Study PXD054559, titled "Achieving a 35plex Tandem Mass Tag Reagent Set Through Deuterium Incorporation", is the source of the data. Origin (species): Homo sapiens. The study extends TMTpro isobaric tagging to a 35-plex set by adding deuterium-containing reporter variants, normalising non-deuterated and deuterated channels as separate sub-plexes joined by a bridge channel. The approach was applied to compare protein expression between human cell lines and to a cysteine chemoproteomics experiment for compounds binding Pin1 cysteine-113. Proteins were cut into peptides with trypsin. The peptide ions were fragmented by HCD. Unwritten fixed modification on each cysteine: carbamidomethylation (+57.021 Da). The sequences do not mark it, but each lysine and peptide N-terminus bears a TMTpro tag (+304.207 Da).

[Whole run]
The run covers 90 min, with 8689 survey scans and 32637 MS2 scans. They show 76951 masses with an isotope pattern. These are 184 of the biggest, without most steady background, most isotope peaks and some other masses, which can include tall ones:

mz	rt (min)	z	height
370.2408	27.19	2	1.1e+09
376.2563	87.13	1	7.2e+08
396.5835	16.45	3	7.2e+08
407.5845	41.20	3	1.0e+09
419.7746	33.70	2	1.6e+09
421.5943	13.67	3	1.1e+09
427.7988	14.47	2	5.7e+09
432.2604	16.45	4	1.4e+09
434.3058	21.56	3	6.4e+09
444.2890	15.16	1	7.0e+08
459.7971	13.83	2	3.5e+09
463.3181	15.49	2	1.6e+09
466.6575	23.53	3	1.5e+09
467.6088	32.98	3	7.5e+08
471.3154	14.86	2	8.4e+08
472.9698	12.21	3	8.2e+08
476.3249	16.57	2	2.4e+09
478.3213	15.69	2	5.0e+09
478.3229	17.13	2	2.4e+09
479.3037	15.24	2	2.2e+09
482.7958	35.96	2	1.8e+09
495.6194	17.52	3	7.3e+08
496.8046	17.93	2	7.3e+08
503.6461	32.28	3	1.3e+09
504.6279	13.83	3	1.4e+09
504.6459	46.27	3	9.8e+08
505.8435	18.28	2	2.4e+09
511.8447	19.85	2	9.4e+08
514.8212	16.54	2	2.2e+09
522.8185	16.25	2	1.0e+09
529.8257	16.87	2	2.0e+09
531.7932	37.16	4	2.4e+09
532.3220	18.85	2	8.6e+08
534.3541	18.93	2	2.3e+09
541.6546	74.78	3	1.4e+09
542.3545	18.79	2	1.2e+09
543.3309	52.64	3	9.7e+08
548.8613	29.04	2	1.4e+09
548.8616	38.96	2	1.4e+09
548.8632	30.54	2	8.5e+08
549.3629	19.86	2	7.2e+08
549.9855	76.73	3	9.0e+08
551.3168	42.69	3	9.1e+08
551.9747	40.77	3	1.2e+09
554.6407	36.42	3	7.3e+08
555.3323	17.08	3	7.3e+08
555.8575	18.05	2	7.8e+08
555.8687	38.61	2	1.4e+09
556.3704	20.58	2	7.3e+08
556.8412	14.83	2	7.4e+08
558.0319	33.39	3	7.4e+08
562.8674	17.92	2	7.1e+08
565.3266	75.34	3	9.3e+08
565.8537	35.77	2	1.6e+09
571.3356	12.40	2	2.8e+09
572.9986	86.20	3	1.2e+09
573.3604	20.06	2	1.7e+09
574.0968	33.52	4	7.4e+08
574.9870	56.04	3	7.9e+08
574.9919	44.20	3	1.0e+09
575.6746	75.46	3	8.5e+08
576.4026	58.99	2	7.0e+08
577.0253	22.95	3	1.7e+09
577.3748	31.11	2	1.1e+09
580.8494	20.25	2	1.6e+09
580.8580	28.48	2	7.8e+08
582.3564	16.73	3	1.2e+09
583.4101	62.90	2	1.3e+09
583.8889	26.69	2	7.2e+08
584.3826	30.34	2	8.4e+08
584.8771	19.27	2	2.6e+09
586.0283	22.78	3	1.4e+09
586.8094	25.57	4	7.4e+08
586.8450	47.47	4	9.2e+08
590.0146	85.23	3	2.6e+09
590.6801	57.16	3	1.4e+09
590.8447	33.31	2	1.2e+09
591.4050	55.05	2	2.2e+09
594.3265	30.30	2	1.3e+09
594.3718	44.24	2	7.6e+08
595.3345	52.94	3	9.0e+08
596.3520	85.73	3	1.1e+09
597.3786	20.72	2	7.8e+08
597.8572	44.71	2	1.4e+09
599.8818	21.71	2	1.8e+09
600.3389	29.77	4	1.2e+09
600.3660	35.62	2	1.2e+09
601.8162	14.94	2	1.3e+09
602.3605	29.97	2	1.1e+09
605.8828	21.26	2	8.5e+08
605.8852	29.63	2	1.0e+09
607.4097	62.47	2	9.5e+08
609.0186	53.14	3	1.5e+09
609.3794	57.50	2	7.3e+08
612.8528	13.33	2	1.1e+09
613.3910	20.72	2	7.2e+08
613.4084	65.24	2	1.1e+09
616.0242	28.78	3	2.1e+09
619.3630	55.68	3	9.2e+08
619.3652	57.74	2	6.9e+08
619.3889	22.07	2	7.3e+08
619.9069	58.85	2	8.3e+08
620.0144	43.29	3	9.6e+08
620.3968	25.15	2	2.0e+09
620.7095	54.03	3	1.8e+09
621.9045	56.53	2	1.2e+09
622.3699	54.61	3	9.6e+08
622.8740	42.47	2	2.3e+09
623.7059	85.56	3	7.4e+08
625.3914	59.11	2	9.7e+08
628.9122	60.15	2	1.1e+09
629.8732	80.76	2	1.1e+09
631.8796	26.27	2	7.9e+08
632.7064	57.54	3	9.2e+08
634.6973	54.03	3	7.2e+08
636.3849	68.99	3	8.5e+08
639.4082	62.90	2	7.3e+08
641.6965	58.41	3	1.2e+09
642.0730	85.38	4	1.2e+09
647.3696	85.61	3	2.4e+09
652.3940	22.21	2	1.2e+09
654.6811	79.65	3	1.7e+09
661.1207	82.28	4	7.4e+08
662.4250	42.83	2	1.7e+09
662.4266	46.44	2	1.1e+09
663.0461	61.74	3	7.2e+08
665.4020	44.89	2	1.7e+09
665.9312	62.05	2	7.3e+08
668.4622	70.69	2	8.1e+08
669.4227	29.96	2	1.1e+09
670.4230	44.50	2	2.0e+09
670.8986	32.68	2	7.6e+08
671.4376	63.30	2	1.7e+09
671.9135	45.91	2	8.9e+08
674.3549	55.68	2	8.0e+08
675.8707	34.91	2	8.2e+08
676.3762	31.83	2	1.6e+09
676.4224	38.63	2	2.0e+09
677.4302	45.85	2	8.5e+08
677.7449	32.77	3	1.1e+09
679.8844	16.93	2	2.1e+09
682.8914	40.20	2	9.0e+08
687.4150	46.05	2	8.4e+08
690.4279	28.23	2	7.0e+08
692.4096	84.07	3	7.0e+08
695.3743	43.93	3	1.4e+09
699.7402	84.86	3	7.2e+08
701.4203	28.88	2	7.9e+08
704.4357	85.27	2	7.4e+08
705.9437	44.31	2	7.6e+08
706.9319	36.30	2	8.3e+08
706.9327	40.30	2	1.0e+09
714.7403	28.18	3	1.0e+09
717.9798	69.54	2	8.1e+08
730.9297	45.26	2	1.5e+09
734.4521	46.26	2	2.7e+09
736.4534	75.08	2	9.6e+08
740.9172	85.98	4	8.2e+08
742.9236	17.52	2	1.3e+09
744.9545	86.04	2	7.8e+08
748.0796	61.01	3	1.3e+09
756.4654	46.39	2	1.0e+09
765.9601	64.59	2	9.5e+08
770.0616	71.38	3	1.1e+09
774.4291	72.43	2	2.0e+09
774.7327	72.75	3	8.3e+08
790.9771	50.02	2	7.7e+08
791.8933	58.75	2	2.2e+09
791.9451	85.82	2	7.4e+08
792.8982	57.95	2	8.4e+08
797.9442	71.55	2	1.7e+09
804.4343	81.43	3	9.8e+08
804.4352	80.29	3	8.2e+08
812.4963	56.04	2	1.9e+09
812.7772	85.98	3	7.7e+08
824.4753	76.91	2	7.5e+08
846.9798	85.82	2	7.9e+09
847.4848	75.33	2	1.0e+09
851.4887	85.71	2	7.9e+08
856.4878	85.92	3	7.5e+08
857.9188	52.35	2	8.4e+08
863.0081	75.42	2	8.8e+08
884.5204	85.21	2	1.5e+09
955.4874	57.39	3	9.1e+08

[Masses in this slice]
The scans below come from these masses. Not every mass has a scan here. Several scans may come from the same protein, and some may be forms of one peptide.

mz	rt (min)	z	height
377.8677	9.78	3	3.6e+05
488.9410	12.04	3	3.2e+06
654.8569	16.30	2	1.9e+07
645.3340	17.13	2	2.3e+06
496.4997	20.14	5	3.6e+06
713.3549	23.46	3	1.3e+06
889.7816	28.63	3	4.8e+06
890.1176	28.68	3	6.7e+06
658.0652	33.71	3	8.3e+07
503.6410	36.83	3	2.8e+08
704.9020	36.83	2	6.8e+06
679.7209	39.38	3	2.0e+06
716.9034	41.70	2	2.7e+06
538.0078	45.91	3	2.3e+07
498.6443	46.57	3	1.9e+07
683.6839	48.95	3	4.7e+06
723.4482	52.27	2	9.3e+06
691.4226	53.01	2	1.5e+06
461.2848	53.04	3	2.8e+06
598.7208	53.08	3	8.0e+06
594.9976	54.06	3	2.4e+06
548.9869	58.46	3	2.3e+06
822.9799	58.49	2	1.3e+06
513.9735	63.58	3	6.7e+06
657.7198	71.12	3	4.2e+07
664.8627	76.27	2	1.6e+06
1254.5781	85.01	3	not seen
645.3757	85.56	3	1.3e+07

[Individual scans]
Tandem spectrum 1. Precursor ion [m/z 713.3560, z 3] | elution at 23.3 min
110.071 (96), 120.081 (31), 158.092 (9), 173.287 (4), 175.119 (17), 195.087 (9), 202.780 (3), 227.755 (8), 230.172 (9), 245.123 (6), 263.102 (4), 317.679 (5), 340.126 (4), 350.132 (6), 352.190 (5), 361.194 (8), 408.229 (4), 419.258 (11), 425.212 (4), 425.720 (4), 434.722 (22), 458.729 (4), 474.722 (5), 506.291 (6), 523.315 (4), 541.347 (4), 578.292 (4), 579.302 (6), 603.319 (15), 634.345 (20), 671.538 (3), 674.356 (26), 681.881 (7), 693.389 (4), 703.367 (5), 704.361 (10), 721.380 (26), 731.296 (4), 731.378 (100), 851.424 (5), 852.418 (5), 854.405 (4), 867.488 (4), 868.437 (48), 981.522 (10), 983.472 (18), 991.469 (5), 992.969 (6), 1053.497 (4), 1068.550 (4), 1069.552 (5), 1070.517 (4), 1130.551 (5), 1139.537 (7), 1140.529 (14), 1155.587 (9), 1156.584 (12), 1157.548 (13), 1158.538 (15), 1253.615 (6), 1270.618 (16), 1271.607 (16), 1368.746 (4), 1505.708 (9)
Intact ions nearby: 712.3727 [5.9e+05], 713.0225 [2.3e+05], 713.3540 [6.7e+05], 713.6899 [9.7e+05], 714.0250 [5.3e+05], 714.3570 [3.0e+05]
Leading candidate: NSQSFDSSLHGAGNGISR (confident, 99%)
Protein: SLAIN motif-containing protein 1 (SLAIN1, Q8ND83)
Explained peaks:
731.38  y8
110.07  imm. H
868.44  b5
120.08  imm. F
674.36  y7
721.38  b4
434.72  y9++
634.35  b3
983.47  b6
175.12  y1
1270.62  b9
603.32  y6
1157.55  b8
1156.58  y12 isotope
419.26  b1
981.52  y10
704.36  b4-NH3
1155.59  y12
195.09  HG internal
158.09  y1-NH3
1139.54  b8-H2O
350.13  SFD internal
506.29  b2
245.12  y2-NH3
703.37  b4-H2O
851.42  b5-NH3
263.10  FD internal
425.21  SSLH internal
1070.52  b7
425.72  y9-H2O++
1068.55  y11
578.29  y12++
693.39  a4

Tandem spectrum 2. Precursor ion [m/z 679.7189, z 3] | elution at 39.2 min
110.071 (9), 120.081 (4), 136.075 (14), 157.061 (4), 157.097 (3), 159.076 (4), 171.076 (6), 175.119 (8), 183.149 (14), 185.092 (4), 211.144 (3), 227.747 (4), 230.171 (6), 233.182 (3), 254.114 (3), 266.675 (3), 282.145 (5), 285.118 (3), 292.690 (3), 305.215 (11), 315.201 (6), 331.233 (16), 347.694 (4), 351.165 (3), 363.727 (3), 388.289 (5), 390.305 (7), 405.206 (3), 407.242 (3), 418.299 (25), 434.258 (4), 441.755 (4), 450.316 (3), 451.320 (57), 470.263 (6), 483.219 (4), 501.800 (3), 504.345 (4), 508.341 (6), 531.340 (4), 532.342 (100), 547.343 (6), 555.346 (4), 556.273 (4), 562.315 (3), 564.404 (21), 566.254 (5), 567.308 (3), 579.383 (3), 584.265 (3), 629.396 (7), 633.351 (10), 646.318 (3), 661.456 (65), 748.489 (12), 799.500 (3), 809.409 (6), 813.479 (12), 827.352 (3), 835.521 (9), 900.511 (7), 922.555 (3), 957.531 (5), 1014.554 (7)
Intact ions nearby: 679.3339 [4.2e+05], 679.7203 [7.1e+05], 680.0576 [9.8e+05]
Leading candidate: INPPSSGGTSSSPIK (confident, 99%)
Protein: POU domain, class 2, transcription factor 1 (POU2F1, P14859)
Explained peaks:
532.34  b2
661.46  y3
451.32  y1
418.30  b1
564.40  y2
331.23  y3++
183.15  PI-CO internal
748.49  y4
813.48  b5
305.22  cleaved tag
835.52  y5
390.31  a1
900.51  b6
629.40  b3
1014.55  b8
957.53  b7
282.15  PPS internal
504.35  a2
159.08  GT internal
185.09  PS internal
483.22  PPSSGG internal
211.14  PI internal
922.56  y6
157.10  PS-CO internal

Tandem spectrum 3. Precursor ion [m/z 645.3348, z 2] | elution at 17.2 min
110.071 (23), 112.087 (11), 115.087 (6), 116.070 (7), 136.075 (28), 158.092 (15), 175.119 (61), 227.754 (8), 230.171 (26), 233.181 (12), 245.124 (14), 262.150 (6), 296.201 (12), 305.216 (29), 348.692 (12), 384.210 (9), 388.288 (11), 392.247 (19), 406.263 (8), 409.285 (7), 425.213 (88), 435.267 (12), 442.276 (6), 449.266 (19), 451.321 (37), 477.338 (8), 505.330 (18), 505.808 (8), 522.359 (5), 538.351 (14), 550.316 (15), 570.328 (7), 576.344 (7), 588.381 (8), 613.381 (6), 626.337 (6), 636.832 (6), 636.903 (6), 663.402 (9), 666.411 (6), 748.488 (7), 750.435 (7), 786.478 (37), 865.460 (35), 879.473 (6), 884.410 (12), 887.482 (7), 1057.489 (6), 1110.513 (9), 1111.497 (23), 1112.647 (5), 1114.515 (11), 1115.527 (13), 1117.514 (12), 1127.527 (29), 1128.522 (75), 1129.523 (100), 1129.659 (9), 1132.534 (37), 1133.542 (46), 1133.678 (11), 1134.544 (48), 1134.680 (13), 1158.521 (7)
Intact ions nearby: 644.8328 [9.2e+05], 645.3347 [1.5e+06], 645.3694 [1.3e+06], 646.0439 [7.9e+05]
Leading candidate: TGSLSDYSR (confident, 99%)
Protein: Krueppel-like factor 13 (KLF13, Q9Y2Y9)
Explained peaks:
425.21  y3
175.12  y1
865.46  b6
305.22  cleaved tag
136.08  imm. Y
550.32  b3
158.09  y1-NH3
245.12  y2-NH3
884.41  y8
112.09  imm. R-NH3
663.40  b4
406.26  b1
750.44  b5
262.15  y2
636.83  precursor-NH3++

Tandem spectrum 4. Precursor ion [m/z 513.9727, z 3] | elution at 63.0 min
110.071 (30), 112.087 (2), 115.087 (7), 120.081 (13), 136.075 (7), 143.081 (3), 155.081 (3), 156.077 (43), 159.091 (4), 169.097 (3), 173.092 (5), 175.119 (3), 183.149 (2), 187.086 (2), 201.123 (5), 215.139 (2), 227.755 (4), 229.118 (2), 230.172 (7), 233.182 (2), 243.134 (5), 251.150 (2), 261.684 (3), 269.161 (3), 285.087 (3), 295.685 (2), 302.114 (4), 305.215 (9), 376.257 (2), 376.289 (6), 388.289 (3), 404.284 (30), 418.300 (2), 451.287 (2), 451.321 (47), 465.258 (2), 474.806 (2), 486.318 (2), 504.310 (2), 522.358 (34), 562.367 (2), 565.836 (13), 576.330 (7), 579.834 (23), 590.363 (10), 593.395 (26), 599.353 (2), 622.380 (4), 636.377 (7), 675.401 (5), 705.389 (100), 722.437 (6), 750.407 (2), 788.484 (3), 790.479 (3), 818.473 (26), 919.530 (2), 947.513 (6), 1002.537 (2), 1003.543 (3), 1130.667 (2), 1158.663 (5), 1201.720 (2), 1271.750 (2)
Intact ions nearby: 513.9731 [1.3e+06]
Leading candidate: VWDLEAAK (confident, 99%)
Protein: Katanin p80 WD40 repeat-containing subunit B1 (KATNB1, Q9BVA0)
Explained peaks:
705.39  b3
451.32  y1
522.36  y2
404.28  b1
593.40  y3
818.47  b4
590.36  b2
305.22  cleaved tag
115.09  AA-CO internal
722.44  y4
376.29  a1
947.51  b5
243.13  LE internal
201.12  DL-CO internal
302.11  WD internal
159.09  imm. W
261.68  y2++
790.48  a4
143.08  AA internal
229.12  DL internal
215.14  LE-CO internal
562.37  a2

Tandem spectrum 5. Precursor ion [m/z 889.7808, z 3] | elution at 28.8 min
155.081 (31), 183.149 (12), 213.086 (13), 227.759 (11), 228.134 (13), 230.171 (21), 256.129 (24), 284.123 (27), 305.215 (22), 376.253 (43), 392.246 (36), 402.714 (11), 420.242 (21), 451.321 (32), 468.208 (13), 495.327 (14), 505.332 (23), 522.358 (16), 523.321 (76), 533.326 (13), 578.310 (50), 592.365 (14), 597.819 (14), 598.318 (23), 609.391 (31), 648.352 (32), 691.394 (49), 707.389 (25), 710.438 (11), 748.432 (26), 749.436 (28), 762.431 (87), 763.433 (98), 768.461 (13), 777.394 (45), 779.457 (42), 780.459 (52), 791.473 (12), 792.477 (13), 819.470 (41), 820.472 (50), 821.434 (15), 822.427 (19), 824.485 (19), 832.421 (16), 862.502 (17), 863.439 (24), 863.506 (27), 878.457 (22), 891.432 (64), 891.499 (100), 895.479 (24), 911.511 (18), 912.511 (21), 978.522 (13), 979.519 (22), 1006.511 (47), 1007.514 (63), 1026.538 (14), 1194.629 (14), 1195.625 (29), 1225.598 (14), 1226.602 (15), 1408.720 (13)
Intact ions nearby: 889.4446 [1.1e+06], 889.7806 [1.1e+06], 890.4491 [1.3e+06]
Leading candidate: SLSDNGQPGTPDPADSGGTSAK (confident, 99%)
Protein: Small subunit processome component 20 homolog (UTP20, O75691)
Explained peaks:
1006.51  b7
392.25  b1
451.32  y1
609.39  y3
284.12  DPA internal
707.39  b4
256.13  PGT internal
505.33  b2
305.22  cleaved tag
878.46  b6
824.49  y6
911.51  y7
522.36  y2
821.43  b5
597.82  y10++
592.37  b3
1194.63  y10
1026.54  y8
468.21  PGTPD internal
978.52  a7
710.44  y4

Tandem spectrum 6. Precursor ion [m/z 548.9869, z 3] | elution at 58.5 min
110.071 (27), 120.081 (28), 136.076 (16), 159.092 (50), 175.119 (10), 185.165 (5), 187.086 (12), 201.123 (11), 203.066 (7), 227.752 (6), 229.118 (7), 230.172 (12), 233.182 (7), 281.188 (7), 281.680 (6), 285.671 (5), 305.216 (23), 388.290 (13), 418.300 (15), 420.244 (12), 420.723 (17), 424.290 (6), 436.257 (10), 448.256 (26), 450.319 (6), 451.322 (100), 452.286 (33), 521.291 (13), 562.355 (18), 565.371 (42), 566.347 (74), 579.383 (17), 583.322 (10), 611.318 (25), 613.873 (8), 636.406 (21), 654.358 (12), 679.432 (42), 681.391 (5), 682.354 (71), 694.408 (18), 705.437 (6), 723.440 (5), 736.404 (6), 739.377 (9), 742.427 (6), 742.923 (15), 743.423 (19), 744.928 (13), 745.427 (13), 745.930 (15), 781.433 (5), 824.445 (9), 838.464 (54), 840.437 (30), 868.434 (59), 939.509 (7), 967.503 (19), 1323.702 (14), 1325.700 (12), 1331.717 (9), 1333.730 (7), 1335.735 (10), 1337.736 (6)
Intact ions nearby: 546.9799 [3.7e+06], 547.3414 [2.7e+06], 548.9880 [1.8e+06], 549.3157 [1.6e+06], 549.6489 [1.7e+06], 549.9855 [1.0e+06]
Leading candidate: FLASDLDQK (confident, 99%)
Protein: Small subunit processome component 20 homolog (UTP20, O75691)
Explained peaks:
451.32  y1
838.46  b5
565.37  b2
452.29  b1
120.08  imm. F
305.22  cleaved tag
636.41  b3
562.36  y2-NH3
694.41  y3
579.38  y2
705.44  b4-H2O
281.68  y2-NH3++
424.29  a1
723.44  b4

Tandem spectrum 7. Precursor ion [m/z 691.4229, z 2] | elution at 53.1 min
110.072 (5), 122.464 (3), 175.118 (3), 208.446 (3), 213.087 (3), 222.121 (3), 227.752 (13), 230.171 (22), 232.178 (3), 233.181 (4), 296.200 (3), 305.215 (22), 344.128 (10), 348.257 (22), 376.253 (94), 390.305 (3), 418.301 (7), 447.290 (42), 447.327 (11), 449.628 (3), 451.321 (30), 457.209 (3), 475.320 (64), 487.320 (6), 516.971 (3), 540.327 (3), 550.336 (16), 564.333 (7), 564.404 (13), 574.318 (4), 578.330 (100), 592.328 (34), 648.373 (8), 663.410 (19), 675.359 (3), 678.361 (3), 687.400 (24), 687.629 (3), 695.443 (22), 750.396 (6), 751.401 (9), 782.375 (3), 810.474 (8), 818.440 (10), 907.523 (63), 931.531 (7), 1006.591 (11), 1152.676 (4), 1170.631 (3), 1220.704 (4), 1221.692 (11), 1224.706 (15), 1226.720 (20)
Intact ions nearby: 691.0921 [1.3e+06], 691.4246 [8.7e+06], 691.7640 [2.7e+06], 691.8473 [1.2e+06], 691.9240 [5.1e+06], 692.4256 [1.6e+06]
Leading candidate: AVPDMLK (confident, 99%)
Protein: Tudor and KH domain-containing protein (TDRKH, Q9Y2W6)
Explained peaks:
376.25  b1
475.32  b2
907.52  y5
451.32  y1
687.40  b4
305.22  cleaved tag
695.44  y3
348.26  a1
564.40  y2
447.33  a2
1006.59  y6
344.13  PDM internal
818.44  b5
810.47  y4
931.53  b6
457.21  PDML internal
213.09  PD internal

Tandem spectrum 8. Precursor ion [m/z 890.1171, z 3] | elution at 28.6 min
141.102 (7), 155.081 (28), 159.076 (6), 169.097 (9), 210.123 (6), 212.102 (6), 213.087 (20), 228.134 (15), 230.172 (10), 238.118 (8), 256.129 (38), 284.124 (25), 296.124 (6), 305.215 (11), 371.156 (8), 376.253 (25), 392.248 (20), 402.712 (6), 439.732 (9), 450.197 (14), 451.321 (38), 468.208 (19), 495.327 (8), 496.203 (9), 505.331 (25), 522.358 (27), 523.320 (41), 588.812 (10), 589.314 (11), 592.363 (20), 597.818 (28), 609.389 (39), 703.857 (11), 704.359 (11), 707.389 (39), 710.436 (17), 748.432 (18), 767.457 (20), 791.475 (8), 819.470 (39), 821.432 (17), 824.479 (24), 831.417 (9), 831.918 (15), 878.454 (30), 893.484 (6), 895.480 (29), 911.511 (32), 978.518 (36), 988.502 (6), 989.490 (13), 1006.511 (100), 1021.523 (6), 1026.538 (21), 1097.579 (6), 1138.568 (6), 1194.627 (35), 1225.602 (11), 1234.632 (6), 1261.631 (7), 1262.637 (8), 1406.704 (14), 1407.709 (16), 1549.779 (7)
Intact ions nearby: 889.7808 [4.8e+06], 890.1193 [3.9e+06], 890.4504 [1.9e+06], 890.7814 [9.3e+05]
Leading candidate: SLSDNGQPGTPDPADSGGTSAK isolated at M+1 (confident, 99%)
Protein: Small subunit processome component 20 homolog (UTP20, O75691)
Explained peaks:
1006.51  b7
609.39  y3
707.39  b4
256.13  PGT internal
451.32  y1
978.52  a7
1194.63  y10
911.51  y7
878.45  b6
155.08  PG internal
597.82  y10++
522.36  y2
505.33  b2
284.12  DPA internal
824.48  y6
1026.54  y8
392.25  b1
213.09  PD internal
592.36  b3
767.46  y5
468.21  PGTPD internal
710.44  y4
821.43  b5
1407.71  y12 isotope
831.92  y15++ isotope
1406.70  y12
989.49  b7-NH3
704.36  y12++ isotope
703.86  y12++
589.31  y10-H2O++ isotope
305.22  cleaved tag
588.81  y10-H2O++
831.42  y15++
496.20  PDPAD internal
169.10  PA internal
238.12  PGT-H2O internal
371.16  GTPD internal
1262.64  b10 isotope
1261.63  b10
141.10  PA-CO internal
988.50  b7-H2O
1097.58  y9
159.08  GT internal

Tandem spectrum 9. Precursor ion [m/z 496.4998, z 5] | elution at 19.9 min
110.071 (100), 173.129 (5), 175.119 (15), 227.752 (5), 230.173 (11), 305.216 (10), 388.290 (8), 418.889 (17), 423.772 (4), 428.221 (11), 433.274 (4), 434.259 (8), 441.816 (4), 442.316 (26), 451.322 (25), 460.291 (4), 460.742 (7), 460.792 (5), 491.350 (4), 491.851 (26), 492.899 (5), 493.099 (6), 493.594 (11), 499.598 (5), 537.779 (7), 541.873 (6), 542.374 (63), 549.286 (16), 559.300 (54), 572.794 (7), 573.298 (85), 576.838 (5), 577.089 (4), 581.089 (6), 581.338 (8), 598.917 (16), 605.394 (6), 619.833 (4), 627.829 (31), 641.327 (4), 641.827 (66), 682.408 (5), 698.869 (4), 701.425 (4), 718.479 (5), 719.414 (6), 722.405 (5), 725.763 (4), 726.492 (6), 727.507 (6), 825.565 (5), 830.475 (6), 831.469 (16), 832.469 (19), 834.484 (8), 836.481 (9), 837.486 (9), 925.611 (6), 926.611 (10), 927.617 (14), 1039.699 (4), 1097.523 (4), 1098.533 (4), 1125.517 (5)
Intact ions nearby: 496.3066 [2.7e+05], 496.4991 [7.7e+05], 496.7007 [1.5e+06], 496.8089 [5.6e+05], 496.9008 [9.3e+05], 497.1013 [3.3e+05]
Leading candidate: EDSQRPGAHLTVKK (confident, 99%)
Protein: Heterogeneous nuclear ribonucleoprotein A1 (HNRNPA1, P09651) (or a close relative)
Explained peaks:
110.07  imm. H
573.30  b8++
641.83  b9++
542.37  y4++
442.32  y2++
491.85  y3++
451.32  y1
549.29  b2
598.92  y5++
428.22  b9+++
305.22  cleaved tag
434.26  b1
460.74  b5++
537.78  b7++
493.10  precursor-NH3^5
499.60  b11+++
492.90  precursor-H2O^5
682.41  y13+++

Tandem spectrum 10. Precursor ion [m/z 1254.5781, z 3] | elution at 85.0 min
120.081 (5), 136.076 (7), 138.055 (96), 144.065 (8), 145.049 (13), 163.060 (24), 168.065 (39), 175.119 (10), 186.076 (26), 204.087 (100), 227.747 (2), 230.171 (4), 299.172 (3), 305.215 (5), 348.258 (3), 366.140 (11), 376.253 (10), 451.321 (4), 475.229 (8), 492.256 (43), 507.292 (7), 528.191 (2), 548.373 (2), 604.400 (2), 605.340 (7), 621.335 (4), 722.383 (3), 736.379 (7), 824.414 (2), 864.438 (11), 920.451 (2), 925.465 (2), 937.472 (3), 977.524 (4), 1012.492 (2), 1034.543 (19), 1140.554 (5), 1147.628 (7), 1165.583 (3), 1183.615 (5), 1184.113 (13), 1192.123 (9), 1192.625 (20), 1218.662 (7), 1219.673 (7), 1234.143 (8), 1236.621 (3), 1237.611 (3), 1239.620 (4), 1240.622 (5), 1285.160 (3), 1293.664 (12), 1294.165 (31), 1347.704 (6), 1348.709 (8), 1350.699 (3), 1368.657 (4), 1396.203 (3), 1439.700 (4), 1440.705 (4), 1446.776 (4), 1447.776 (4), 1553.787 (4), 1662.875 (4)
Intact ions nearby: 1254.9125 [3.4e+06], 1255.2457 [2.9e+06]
Leading candidate: AMN[+1378.4757]TSQVEALGIQMLPGYR (probable, 90%)
Protein: Procollagen galactosyltransferase 1 (COLGALT1, Q8NBJ5)
Explained peaks:
204.09  oxonium HexNAc
138.06  oxonium HexNAc fragment
492.26  y4
168.07  oxonium HexNAc-2H2O
1294.17  Y1++ isotope
186.08  oxonium HexNAc-H2O
1192.63  Y0++ isotope
1034.54  y9
1293.66  Y1++
864.44  y7
366.14  oxonium HexHexNAc
376.25  b1
175.12  y1
1192.12  Y0++
475.23  y4-NH3
1348.71  y12 isotope
144.07  oxonium HexNAc fragment
605.34  y5
1219.67  y11 isotope
736.38  y6
136.08  imm. Y
1147.63  y10
507.29  b2
1218.66  y11
1347.70  y12
305.22  cleaved tag
977.52  y8
621.34  b3
1447.78  y13 isotope
1446.78  y13
1165.58  b8
1236.62  b9
299.17  GIQ internal
348.26  a1
722.38  b4
937.47  b6
920.45  b6-NH3
528.19  oxonium Hex2HexNAc

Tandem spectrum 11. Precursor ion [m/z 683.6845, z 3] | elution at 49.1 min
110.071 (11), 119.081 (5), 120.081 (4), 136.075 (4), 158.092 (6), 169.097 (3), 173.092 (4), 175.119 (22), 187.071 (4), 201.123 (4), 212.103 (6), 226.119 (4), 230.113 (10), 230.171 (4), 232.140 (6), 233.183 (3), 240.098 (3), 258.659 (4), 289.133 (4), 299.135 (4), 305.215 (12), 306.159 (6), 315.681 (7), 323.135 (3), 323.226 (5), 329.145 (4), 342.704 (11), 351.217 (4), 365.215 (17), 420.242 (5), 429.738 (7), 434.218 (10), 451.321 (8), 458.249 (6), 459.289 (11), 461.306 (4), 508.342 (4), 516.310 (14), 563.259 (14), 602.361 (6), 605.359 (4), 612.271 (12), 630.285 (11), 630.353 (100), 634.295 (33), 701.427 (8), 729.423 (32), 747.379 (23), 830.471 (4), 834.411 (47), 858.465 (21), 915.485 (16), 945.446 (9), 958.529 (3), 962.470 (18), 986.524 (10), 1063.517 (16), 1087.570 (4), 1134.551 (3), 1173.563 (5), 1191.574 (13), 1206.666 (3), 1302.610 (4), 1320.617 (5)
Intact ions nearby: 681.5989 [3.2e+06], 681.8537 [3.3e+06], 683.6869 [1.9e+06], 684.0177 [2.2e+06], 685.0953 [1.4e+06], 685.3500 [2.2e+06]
Leading candidate: PGGNVEGATQSLAEQMR (confident, 99%)
Protein: Sequestosome-1 (SQSTM1, Q13501)
Explained peaks:
630.35  b4
834.41  y7
634.30  y5
729.42  b5
747.38  y6
175.12  y1
858.47  b6
962.47  y8
1063.52  y9
915.49  b7
516.31  b3
563.26  y4
1191.57  y11
305.22  cleaved tag
459.29  b2
434.22  y3
986.52  b8
230.11  TQ internal
945.45  y8-NH3
701.43  a5
306.16  y2
212.10  TQ-H2O internal
158.09  y1-NH3
602.36  a4
1320.62  y12
1173.56  y11-H2O
173.09  AT internal
1087.57  b9
289.13  y2-NH3
1302.61  y12-H2O
187.07  EG internal
201.12  SL internal
329.15  AEQ internal
830.47  a6
1134.55  y10
958.53  a8

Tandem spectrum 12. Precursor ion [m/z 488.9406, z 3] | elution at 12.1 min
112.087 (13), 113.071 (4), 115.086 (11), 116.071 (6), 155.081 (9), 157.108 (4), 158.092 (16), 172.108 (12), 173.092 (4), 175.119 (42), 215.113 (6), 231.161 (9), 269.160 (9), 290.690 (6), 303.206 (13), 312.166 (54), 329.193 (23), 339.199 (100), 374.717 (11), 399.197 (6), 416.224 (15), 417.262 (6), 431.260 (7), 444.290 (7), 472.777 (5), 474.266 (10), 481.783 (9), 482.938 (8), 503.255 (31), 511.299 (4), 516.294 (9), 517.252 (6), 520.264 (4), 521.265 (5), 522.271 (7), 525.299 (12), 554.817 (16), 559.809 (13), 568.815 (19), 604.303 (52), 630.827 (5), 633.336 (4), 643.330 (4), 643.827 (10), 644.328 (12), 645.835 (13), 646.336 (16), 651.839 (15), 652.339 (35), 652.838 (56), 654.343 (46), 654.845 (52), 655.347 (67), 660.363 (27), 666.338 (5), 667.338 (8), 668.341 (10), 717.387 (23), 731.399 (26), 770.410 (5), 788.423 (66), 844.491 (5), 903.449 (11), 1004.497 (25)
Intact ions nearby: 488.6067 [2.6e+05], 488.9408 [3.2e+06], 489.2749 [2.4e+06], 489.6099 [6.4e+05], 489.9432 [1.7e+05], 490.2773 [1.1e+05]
Leading candidate: RTDALTSSPGR (confident, 99%)
Protein: DNA replication licensing factor MCM2 (MCM2, P49736)
Explained peaks:
339.20  b3++
788.42  y8
312.17  y3-NH3
604.30  y6
175.12  y1
503.26  y5
660.36  b3-NH3
731.40  b4-NH3
1004.50  y10
329.19  y3
717.39  y7
568.82  b8++
158.09  y1-NH3
416.22  y4
112.09  imm. R-NH3
559.81  b8-H2O++
525.30  b7++
903.45  y9
374.72  b4++
481.78  b6++
516.29  b7-H2O++
155.08  PG internal
231.16  b1++
482.94  precursor-H2O+++
431.26  b5++
215.11  y2-NH3
399.20  y4-NH3
472.78  b6-H2O++
844.49  b5-NH3
770.41  y8-H2O
157.11  y1-H2O

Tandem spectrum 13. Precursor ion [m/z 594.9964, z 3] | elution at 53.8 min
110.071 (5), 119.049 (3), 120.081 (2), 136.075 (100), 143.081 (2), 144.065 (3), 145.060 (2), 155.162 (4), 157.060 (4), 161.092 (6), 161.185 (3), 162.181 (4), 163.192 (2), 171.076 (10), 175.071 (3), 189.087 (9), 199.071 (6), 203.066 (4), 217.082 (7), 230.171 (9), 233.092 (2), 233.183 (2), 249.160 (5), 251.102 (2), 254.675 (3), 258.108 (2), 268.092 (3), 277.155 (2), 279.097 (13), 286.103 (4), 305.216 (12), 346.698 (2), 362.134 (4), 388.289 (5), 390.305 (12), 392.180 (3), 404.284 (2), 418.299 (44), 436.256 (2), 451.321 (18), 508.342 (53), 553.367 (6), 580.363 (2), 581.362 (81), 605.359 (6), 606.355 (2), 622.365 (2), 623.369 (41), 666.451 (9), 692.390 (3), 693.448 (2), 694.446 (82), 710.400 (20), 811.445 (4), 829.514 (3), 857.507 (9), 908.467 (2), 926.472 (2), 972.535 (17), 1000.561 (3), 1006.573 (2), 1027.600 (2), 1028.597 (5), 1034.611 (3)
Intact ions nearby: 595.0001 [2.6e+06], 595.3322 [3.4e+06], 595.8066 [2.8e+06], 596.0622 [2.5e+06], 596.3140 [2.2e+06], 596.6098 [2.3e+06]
Leading candidate: IYLYDTSN[+0.9840]GK (confident, 99%)
Protein: Tudor and KH domain-containing protein (TDRKH, Q9Y2W6)
Explained peaks:
136.08  imm. Y
694.45  b3
581.36  b2
508.34  y2
418.30  b1
623.37  y3
710.40  y4
451.32  y1
972.54  b5
279.10  YD internal
390.31  a1
305.22  cleaved tag
171.08  TS-H2O internal
857.51  b4
666.45  a3
189.09  TS internal
217.08  DT internal
199.07  DT-H2O internal
605.36  y3-H2O
161.09  TS-CO internal
553.37  a2
249.16  YL-CO internal
203.07  SN[+0.9840] internal
811.45  y5
175.07  SN[+0.9840]-CO internal
829.51  a4
392.18  LYD internal
254.68  y2++
692.39  y4-H2O
277.16  YL internal
926.47  y6
251.10  YD-CO internal
908.47  y6-H2O
346.70  y4-H2O++

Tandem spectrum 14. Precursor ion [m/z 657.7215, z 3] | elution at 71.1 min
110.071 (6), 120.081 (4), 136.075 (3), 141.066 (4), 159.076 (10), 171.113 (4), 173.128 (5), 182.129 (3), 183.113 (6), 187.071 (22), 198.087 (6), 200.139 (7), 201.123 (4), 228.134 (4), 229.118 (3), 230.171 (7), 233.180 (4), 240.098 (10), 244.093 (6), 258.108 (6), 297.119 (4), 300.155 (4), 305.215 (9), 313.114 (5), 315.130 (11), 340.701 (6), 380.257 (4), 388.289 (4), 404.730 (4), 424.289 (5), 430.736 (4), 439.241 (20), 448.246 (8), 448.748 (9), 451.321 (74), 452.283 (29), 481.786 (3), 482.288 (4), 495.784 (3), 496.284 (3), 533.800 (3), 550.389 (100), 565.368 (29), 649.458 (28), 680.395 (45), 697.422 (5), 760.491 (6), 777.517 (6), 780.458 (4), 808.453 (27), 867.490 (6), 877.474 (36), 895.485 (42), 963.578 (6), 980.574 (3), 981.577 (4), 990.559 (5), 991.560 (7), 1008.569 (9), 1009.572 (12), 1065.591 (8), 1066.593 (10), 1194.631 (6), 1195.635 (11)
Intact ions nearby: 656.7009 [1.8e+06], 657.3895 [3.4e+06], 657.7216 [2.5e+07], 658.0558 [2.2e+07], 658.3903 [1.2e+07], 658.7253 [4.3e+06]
Leading candidate: FLDQSLGEQVVK (confident, 99%)
Protein: Small subunit processome component 20 homolog (UTP20, O75691)
Explained peaks:
550.39  y2
451.32  y1
680.40  b3
895.49  b5
877.47  b5-H2O
565.37  b2
452.28  b1
649.46  y3
808.45  b4
187.07  GE internal
315.13  GEQ internal
1066.59  b7 isotope
159.08  GE-CO internal
240.10  EQ-H2O internal
305.22  cleaved tag
1008.57  b6
1065.59  b7
200.14  QV-CO internal
258.11  EQ internal
777.52  y4
1194.63  b8
867.49  a5
183.11  SL-H2O internal
760.49  y4-NH3
963.58  y6
244.09  DQ internal
173.13  SL-CO internal
990.56  b6-H2O
424.29  a1
201.12  SL internal
297.12  GEQ-H2O internal
171.11  LG internal
780.46  a4
300.16  LGE internal
120.08  imm. F
981.58  a6 isotope
482.29  y6++
228.13  QV internal
980.57  a6
229.12  LD internal

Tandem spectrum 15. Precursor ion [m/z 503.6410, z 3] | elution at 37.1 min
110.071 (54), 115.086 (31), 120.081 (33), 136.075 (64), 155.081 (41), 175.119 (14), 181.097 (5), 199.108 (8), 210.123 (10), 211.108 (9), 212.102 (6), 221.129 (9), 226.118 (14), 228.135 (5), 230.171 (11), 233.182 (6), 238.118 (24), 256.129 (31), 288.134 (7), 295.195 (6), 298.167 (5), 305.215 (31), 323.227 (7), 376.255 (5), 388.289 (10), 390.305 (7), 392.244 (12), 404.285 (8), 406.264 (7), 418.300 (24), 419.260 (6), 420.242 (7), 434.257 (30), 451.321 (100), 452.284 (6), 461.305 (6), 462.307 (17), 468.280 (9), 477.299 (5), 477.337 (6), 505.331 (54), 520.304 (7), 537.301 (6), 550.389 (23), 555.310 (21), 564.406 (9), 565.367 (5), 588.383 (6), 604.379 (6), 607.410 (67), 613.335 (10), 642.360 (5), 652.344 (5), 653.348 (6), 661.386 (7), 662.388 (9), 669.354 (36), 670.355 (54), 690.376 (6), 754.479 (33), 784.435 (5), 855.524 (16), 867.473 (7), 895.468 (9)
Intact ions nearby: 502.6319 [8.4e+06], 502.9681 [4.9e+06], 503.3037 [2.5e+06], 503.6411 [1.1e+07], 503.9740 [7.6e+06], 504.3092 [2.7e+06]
Leading candidate: not identified

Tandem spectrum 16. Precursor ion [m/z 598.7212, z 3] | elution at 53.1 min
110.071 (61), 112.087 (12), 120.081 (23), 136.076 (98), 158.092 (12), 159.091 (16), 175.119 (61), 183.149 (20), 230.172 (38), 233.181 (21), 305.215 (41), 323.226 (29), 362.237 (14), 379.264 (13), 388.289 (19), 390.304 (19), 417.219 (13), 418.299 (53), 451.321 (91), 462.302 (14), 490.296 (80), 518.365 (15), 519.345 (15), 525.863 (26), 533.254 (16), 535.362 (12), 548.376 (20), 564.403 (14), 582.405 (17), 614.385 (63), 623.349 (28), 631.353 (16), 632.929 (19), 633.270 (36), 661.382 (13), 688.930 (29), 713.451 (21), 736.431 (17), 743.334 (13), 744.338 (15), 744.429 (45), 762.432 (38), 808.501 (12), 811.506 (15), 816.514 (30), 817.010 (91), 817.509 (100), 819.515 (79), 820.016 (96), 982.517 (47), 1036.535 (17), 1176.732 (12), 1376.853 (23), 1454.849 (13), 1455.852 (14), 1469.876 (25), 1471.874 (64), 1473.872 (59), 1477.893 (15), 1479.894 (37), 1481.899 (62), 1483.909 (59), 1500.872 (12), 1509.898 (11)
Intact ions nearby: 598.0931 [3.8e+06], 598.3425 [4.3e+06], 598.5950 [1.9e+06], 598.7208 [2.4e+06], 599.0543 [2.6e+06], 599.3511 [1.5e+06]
Leading candidate: ITVKLTIQNR (confident, 99%)
Protein: Large ribosomal subunit protein uL11 (RPL12, P30050)
Explained peaks:
175.12  y1
418.30  b1
744.43  y6
305.22  cleaved tag
688.93  y9++
525.86  b4++
1376.85  y9
632.93  b6++
390.30  a1
582.41  b5++
631.35  y5
519.35  b2
417.22  y3
112.09  imm. R-NH3
158.09  y1-NH3
1176.73  y7

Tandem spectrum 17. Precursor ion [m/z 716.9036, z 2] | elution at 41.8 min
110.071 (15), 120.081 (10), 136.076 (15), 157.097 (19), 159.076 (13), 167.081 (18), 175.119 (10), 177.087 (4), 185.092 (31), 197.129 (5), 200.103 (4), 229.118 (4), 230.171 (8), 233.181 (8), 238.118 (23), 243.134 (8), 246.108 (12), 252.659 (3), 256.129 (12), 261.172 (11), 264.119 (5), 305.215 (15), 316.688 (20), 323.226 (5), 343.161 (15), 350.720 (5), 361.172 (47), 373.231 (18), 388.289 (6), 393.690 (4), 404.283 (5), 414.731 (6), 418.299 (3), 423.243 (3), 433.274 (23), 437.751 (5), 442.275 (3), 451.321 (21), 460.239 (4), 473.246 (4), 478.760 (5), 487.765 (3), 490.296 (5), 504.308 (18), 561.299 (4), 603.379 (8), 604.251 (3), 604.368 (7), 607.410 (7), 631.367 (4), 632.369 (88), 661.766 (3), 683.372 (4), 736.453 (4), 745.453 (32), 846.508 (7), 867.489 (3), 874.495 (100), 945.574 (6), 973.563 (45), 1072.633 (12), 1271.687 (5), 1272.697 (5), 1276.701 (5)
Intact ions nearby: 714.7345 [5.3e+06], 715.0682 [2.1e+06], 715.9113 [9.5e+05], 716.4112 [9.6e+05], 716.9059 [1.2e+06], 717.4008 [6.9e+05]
Leading candidate: QAQIEVVPSAS (confident, 99%)
Protein: Large ribosomal subunit protein uL11 (RPL12, P30050)
Explained peaks:
874.50  b5
632.37  b3
361.17  y4
973.56  b6
745.45  b4
185.09  PS internal
238.12  PSA-H2O internal
433.27  b1
157.10  PS-CO internal
504.31  b2
167.08  PS-H2O internal
343.16  y4-H2O
305.22  cleaved tag
159.08  y2-H2O
256.13  PSA internal
246.11  y3-H2O
1072.63  b7
243.13  IE internal
604.37  a3
945.57  a6
264.12  y3
197.13  VP internal
229.12  EV internal
177.09  y2
200.10  AQ internal
460.24  y5

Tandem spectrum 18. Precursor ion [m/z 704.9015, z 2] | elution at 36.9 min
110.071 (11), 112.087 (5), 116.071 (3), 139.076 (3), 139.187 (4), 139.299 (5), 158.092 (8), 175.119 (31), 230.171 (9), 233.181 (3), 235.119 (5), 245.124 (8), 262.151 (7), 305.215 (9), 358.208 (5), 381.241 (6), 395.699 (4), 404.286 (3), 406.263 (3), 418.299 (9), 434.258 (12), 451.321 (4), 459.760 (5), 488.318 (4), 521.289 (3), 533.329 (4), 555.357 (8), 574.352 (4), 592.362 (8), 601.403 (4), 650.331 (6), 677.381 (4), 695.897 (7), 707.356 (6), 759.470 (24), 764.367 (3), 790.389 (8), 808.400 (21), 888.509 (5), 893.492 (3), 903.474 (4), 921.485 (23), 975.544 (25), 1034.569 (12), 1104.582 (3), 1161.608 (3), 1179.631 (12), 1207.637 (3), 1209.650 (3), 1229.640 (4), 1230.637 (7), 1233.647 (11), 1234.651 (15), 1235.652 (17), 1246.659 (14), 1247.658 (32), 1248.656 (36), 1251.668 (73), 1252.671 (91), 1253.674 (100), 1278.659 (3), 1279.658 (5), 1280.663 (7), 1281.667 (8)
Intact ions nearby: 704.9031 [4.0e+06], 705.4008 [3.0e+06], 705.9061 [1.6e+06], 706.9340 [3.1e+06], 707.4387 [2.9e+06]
Leading candidate: ESEGTLLLSR (confident, 99%)
Protein: Tudor and KH domain-containing protein (TDRKH, Q9Y2W6)
Explained peaks:
175.12  y1
975.54  y9
759.47  y7
921.49  b6
808.40  b5
434.26  b1
1034.57  b7
305.22  cleaved tag
158.09  y1-NH3
790.39  b5-H2O
245.12  y2-NH3
695.90  precursor-H2O++
262.15  y2
650.33  b3
707.36  b4
112.09  imm. R-NH3
358.21  y3-NH3
888.51  y8
903.47  b6-H2O
601.40  y5
488.32  y4
406.26  a1
521.29  b2
893.49  a6

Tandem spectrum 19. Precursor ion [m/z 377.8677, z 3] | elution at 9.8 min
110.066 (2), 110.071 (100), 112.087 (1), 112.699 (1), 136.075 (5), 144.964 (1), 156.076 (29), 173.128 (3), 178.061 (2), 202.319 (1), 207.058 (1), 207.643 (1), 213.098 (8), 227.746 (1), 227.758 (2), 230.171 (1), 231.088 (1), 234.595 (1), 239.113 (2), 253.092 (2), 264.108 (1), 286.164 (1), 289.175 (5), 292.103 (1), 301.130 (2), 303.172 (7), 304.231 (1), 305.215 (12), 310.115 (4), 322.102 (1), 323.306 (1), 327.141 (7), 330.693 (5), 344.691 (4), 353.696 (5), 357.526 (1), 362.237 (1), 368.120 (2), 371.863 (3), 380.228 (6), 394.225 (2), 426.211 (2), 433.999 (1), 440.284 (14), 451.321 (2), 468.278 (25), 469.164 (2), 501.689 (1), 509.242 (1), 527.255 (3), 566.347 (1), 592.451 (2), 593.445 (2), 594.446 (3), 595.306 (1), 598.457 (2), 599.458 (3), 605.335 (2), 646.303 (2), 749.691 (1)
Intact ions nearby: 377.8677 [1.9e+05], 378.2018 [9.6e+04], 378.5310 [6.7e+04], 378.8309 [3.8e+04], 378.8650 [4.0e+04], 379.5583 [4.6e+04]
Leading candidate: YHTVNGH (confident, 99%)
Protein: Heterogeneous nuclear ribonucleoprotein A1 (HNRNPA1, P09651) (or a close relative)
Explained peaks:
110.07  imm. H
156.08  y1
468.28  b1
440.28  a1
305.22  cleaved tag
213.10  y2
303.17  b2++
327.14  y3
353.70  b3++
136.08  imm. Y
310.12  y3-NH3
344.69  b3-H2O++
371.86  precursor-H2O+++
527.26  y5
605.34  b2
394.23  b4-H2O++
646.30  y6-H2O
239.11  HT internal
426.21  y4
509.24  y5-H2O

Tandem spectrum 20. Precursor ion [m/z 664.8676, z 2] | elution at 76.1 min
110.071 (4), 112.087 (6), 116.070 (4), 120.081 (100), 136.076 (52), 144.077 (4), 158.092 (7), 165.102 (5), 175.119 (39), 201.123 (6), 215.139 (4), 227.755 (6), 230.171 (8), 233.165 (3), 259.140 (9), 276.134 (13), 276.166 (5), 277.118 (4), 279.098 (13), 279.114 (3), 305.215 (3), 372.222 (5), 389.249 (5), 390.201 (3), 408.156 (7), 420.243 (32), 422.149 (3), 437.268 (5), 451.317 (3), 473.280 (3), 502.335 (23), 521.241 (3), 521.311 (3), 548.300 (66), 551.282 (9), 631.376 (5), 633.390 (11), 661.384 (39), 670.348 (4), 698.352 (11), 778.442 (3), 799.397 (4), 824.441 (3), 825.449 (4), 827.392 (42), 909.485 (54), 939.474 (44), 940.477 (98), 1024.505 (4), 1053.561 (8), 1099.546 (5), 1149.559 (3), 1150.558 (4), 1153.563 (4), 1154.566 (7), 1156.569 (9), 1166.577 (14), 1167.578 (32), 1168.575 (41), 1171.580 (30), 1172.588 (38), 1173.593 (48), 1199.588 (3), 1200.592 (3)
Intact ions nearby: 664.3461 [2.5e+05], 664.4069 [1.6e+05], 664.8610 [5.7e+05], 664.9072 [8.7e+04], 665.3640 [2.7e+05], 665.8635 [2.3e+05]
Leading candidate: DMFEILTR (confident, 99%)
Protein: Myotubularin (MTM1, Q13496)
Explained peaks:
120.08  imm. F
940.48  b5
909.49  y7
827.39  b4
175.12  y1
420.24  b1
502.34  y4
698.35  b3
259.14  y2-NH3
551.28  b2
1053.56  b6
408.16  MFE internal
158.09  y1-NH3
112.09  imm. R-NH3
372.22  y3-NH3
389.25  y3
631.38  y5
276.17  y2
799.40  a4
215.14  LT internal
277.12  FE internal
279.11  MF internal
305.22  cleaved tag
521.24  MFEI internal
778.44  y6
390.20  FEI internal

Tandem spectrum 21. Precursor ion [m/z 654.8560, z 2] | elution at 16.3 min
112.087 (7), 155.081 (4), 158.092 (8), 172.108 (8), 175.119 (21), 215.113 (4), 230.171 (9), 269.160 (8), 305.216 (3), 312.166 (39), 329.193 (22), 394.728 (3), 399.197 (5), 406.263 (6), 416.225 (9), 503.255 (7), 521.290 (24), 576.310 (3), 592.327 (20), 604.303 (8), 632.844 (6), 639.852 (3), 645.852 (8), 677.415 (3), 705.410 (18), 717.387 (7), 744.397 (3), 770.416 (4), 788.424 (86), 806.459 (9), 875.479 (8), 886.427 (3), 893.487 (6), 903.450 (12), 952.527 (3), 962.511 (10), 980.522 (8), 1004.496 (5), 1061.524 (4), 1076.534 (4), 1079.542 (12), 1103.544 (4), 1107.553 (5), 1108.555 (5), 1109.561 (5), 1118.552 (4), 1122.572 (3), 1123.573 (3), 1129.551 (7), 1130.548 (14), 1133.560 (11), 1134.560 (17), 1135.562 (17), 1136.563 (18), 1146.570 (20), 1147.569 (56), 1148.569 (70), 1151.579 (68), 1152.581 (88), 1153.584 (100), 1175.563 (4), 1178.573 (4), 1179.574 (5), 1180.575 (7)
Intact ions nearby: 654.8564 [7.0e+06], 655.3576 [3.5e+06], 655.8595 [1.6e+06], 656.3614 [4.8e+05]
Compared with scan 12, the neutral mass is about 156.10 Da lighter. Recurring here: that scan's y1, y3, y4, y5, y6, y7, y8 and y9.
Leading candidate: TDALTSSPGR (confident, 99%)
Protein: DNA replication licensing factor MCM2 (MCM2, P49736)
Explained peaks:
788.42  y8
312.17  y3-NH3
521.29  b2
329.19  y3
175.12  y1
592.33  b3
705.41  b4
903.45  y9
962.51  b7-H2O
416.23  y4
806.46  b5
604.30  y6
645.85  precursor-H2O++
158.09  y1-NH3
980.52  b7
875.48  b6-H2O
503.26  y5
112.09  imm. R-NH3
717.39  y7
406.26  b1
893.49  b6
399.20  y4-NH3
770.42  y8-H2O
215.11  y2-NH3
677.42  a4
305.22  cleaved tag
886.43  y9-NH3
952.53  a7

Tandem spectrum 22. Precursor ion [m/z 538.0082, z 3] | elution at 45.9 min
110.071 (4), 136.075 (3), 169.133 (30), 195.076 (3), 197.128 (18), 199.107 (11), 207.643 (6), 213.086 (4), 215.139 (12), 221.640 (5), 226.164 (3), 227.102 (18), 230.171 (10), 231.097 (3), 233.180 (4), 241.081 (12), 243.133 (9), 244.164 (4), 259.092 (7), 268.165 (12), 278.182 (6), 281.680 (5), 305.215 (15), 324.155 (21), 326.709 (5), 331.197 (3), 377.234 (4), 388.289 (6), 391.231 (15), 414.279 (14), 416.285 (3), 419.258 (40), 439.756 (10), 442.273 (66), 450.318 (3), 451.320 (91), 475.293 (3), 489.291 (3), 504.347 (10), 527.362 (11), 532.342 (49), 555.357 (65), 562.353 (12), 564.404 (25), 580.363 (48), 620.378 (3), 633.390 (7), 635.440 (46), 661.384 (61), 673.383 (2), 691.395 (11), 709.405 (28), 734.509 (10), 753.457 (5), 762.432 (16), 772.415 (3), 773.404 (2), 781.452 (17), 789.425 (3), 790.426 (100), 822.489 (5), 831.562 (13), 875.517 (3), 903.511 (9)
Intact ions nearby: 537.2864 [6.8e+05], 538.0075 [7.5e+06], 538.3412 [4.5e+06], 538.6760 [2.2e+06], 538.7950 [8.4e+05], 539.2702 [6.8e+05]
Leading candidate: HLPEPVAIK (confident, 99%)
Protein: Small subunit processome component 20 homolog (UTP20, O75691)
Explained peaks:
451.32  y1
442.27  b1
555.36  b2
635.44  y3
169.13  PV-CO internal
564.40  y2
324.16  PEP internal
227.10  PE internal
197.13  PV internal
781.45  b4
391.23  b4++
305.22  cleaved tag
414.28  a1
831.56  y5
268.17  PVA internal
199.11  PE-CO internal
527.36  a2
439.76  b5++
734.51  y4
278.18  b2++
221.64  b1++
753.46  a4
326.71  b3++
110.07  imm. H
226.16  y1++
416.29  y5++
489.29  b6++

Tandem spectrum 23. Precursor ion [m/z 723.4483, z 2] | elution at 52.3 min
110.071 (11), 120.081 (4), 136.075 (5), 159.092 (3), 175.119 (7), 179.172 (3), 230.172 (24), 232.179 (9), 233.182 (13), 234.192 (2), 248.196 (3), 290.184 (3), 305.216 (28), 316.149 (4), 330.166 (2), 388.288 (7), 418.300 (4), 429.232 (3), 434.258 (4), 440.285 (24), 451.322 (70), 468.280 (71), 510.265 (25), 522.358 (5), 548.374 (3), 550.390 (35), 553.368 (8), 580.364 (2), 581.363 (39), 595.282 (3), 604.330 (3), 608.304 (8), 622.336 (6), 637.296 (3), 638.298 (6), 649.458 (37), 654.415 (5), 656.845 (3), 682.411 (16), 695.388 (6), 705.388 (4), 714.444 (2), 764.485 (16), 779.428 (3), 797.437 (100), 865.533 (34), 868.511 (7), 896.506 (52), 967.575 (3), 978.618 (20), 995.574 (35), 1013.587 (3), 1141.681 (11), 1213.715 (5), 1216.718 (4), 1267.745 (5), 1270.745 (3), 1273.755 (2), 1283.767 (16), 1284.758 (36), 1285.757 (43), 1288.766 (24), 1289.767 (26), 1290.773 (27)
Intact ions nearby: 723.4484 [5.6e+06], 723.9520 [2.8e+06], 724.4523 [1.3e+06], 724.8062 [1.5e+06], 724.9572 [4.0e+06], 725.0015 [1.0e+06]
Leading candidate: YITDVVK (confident, 99%)
Protein: Small subunit processome component 20 homolog (UTP20, O75691)
Explained peaks:
797.44  b4
468.28  b1
451.32  y1
896.51  b5
581.36  b2
649.46  y3
550.39  y2
995.57  b6
865.53  y5
305.22  cleaved tag
440.29  a1
978.62  y6
682.41  b3
764.49  y4
553.37  a2
868.51  a5
654.42  a3
136.08  imm. Y
316.15  TDV internal
967.58  a6
429.23  ITDV internal
779.43  b4-H2O
714.44  precursor-H2O++
330.17  ITD internal

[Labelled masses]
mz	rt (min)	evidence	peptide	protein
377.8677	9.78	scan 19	YHTVNGH	HNRNPA1 (or a close relative)
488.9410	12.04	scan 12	RTDALTSSPGR	MCM2
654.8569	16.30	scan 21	TDALTSSPGR	MCM2
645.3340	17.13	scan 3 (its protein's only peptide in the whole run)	TGSLSDYSR	KLF13 (rests on one peptide)
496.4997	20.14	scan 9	EDSQRPGAHLTVKK	HNRNPA1 (or a close relative)
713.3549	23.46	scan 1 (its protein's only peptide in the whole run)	NSQSFDSSLHGAGNGISR	SLAIN1 (rests on one peptide)
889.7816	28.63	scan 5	SLSDNGQPGTPDPADSGGTSAK	UTP20
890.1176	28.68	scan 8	SLSDNGQPGTPDPADSGGTSAK isolated at M+1	UTP20
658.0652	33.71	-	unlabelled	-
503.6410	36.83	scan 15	unlabelled	-
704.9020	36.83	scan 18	ESEGTLLLSR	TDRKH
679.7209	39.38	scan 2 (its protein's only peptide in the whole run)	INPPSSGGTSSSPIK	POU2F1 (rests on one peptide)
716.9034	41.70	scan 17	QAQIEVVPSAS	RPL12
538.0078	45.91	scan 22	HLPEPVAIK	UTP20
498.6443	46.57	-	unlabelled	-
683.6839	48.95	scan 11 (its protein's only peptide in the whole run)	PGGNVEGATQSLAEQMR	SQSTM1 (rests on one peptide)
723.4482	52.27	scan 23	YITDVVK	UTP20
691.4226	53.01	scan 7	AVPDMLK	TDRKH
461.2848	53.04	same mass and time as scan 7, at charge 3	AVPDMLK	TDRKH
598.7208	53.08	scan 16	ITVKLTIQNR	RPL12
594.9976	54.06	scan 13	IYLYDTSN[+0.9840]GK	TDRKH
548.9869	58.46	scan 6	FLASDLDQK	UTP20
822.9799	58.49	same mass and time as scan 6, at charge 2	FLASDLDQK	UTP20
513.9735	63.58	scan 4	VWDLEAAK	KATNB1
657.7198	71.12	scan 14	FLDQSLGEQVVK	UTP20
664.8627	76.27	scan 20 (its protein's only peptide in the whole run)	DMFEILTR	MTM1 (rests on one peptide)
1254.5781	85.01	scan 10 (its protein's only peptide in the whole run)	AMN[+1378.4757]TSQVEALGIQMLPGYR	COLGALT1 (rests on one peptide)
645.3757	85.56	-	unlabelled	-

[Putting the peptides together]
- Scans 5, 6, 8, 14, 22 and 23: 5 peptides of Small subunit processome component 20 homolog (UTP20, O75691). These scans cover residues 1426-1432, 1732-1753, 2511-2528 and 2544-2555 of its 2785 residues.
- Scans 7, 13 and 18: 3 peptides of Tudor and KH domain-containing protein (TDRKH, Q9Y2W6). These scans cover residues 163-172, 469-478 and 504-510 of its 561 residues.
- Scans 9 and 19: 2 peptides of Heterogeneous nuclear ribonucleoprotein A1 (HNRNPA1, P09651). These scans cover residues 93-106 and 167-173 of its 372 residues. Each could also come from a close relative.
- Scans 12 and 21: 2 peptides of DNA replication licensing factor MCM2 (MCM2, P49736). These scans cover residues 34-44 of its 904 residues.
- Scans 16 and 17: 2 peptides of Large ribosomal subunit protein uL11 (RPL12, P30050). These scans cover residues 58-78 of its 165 residues.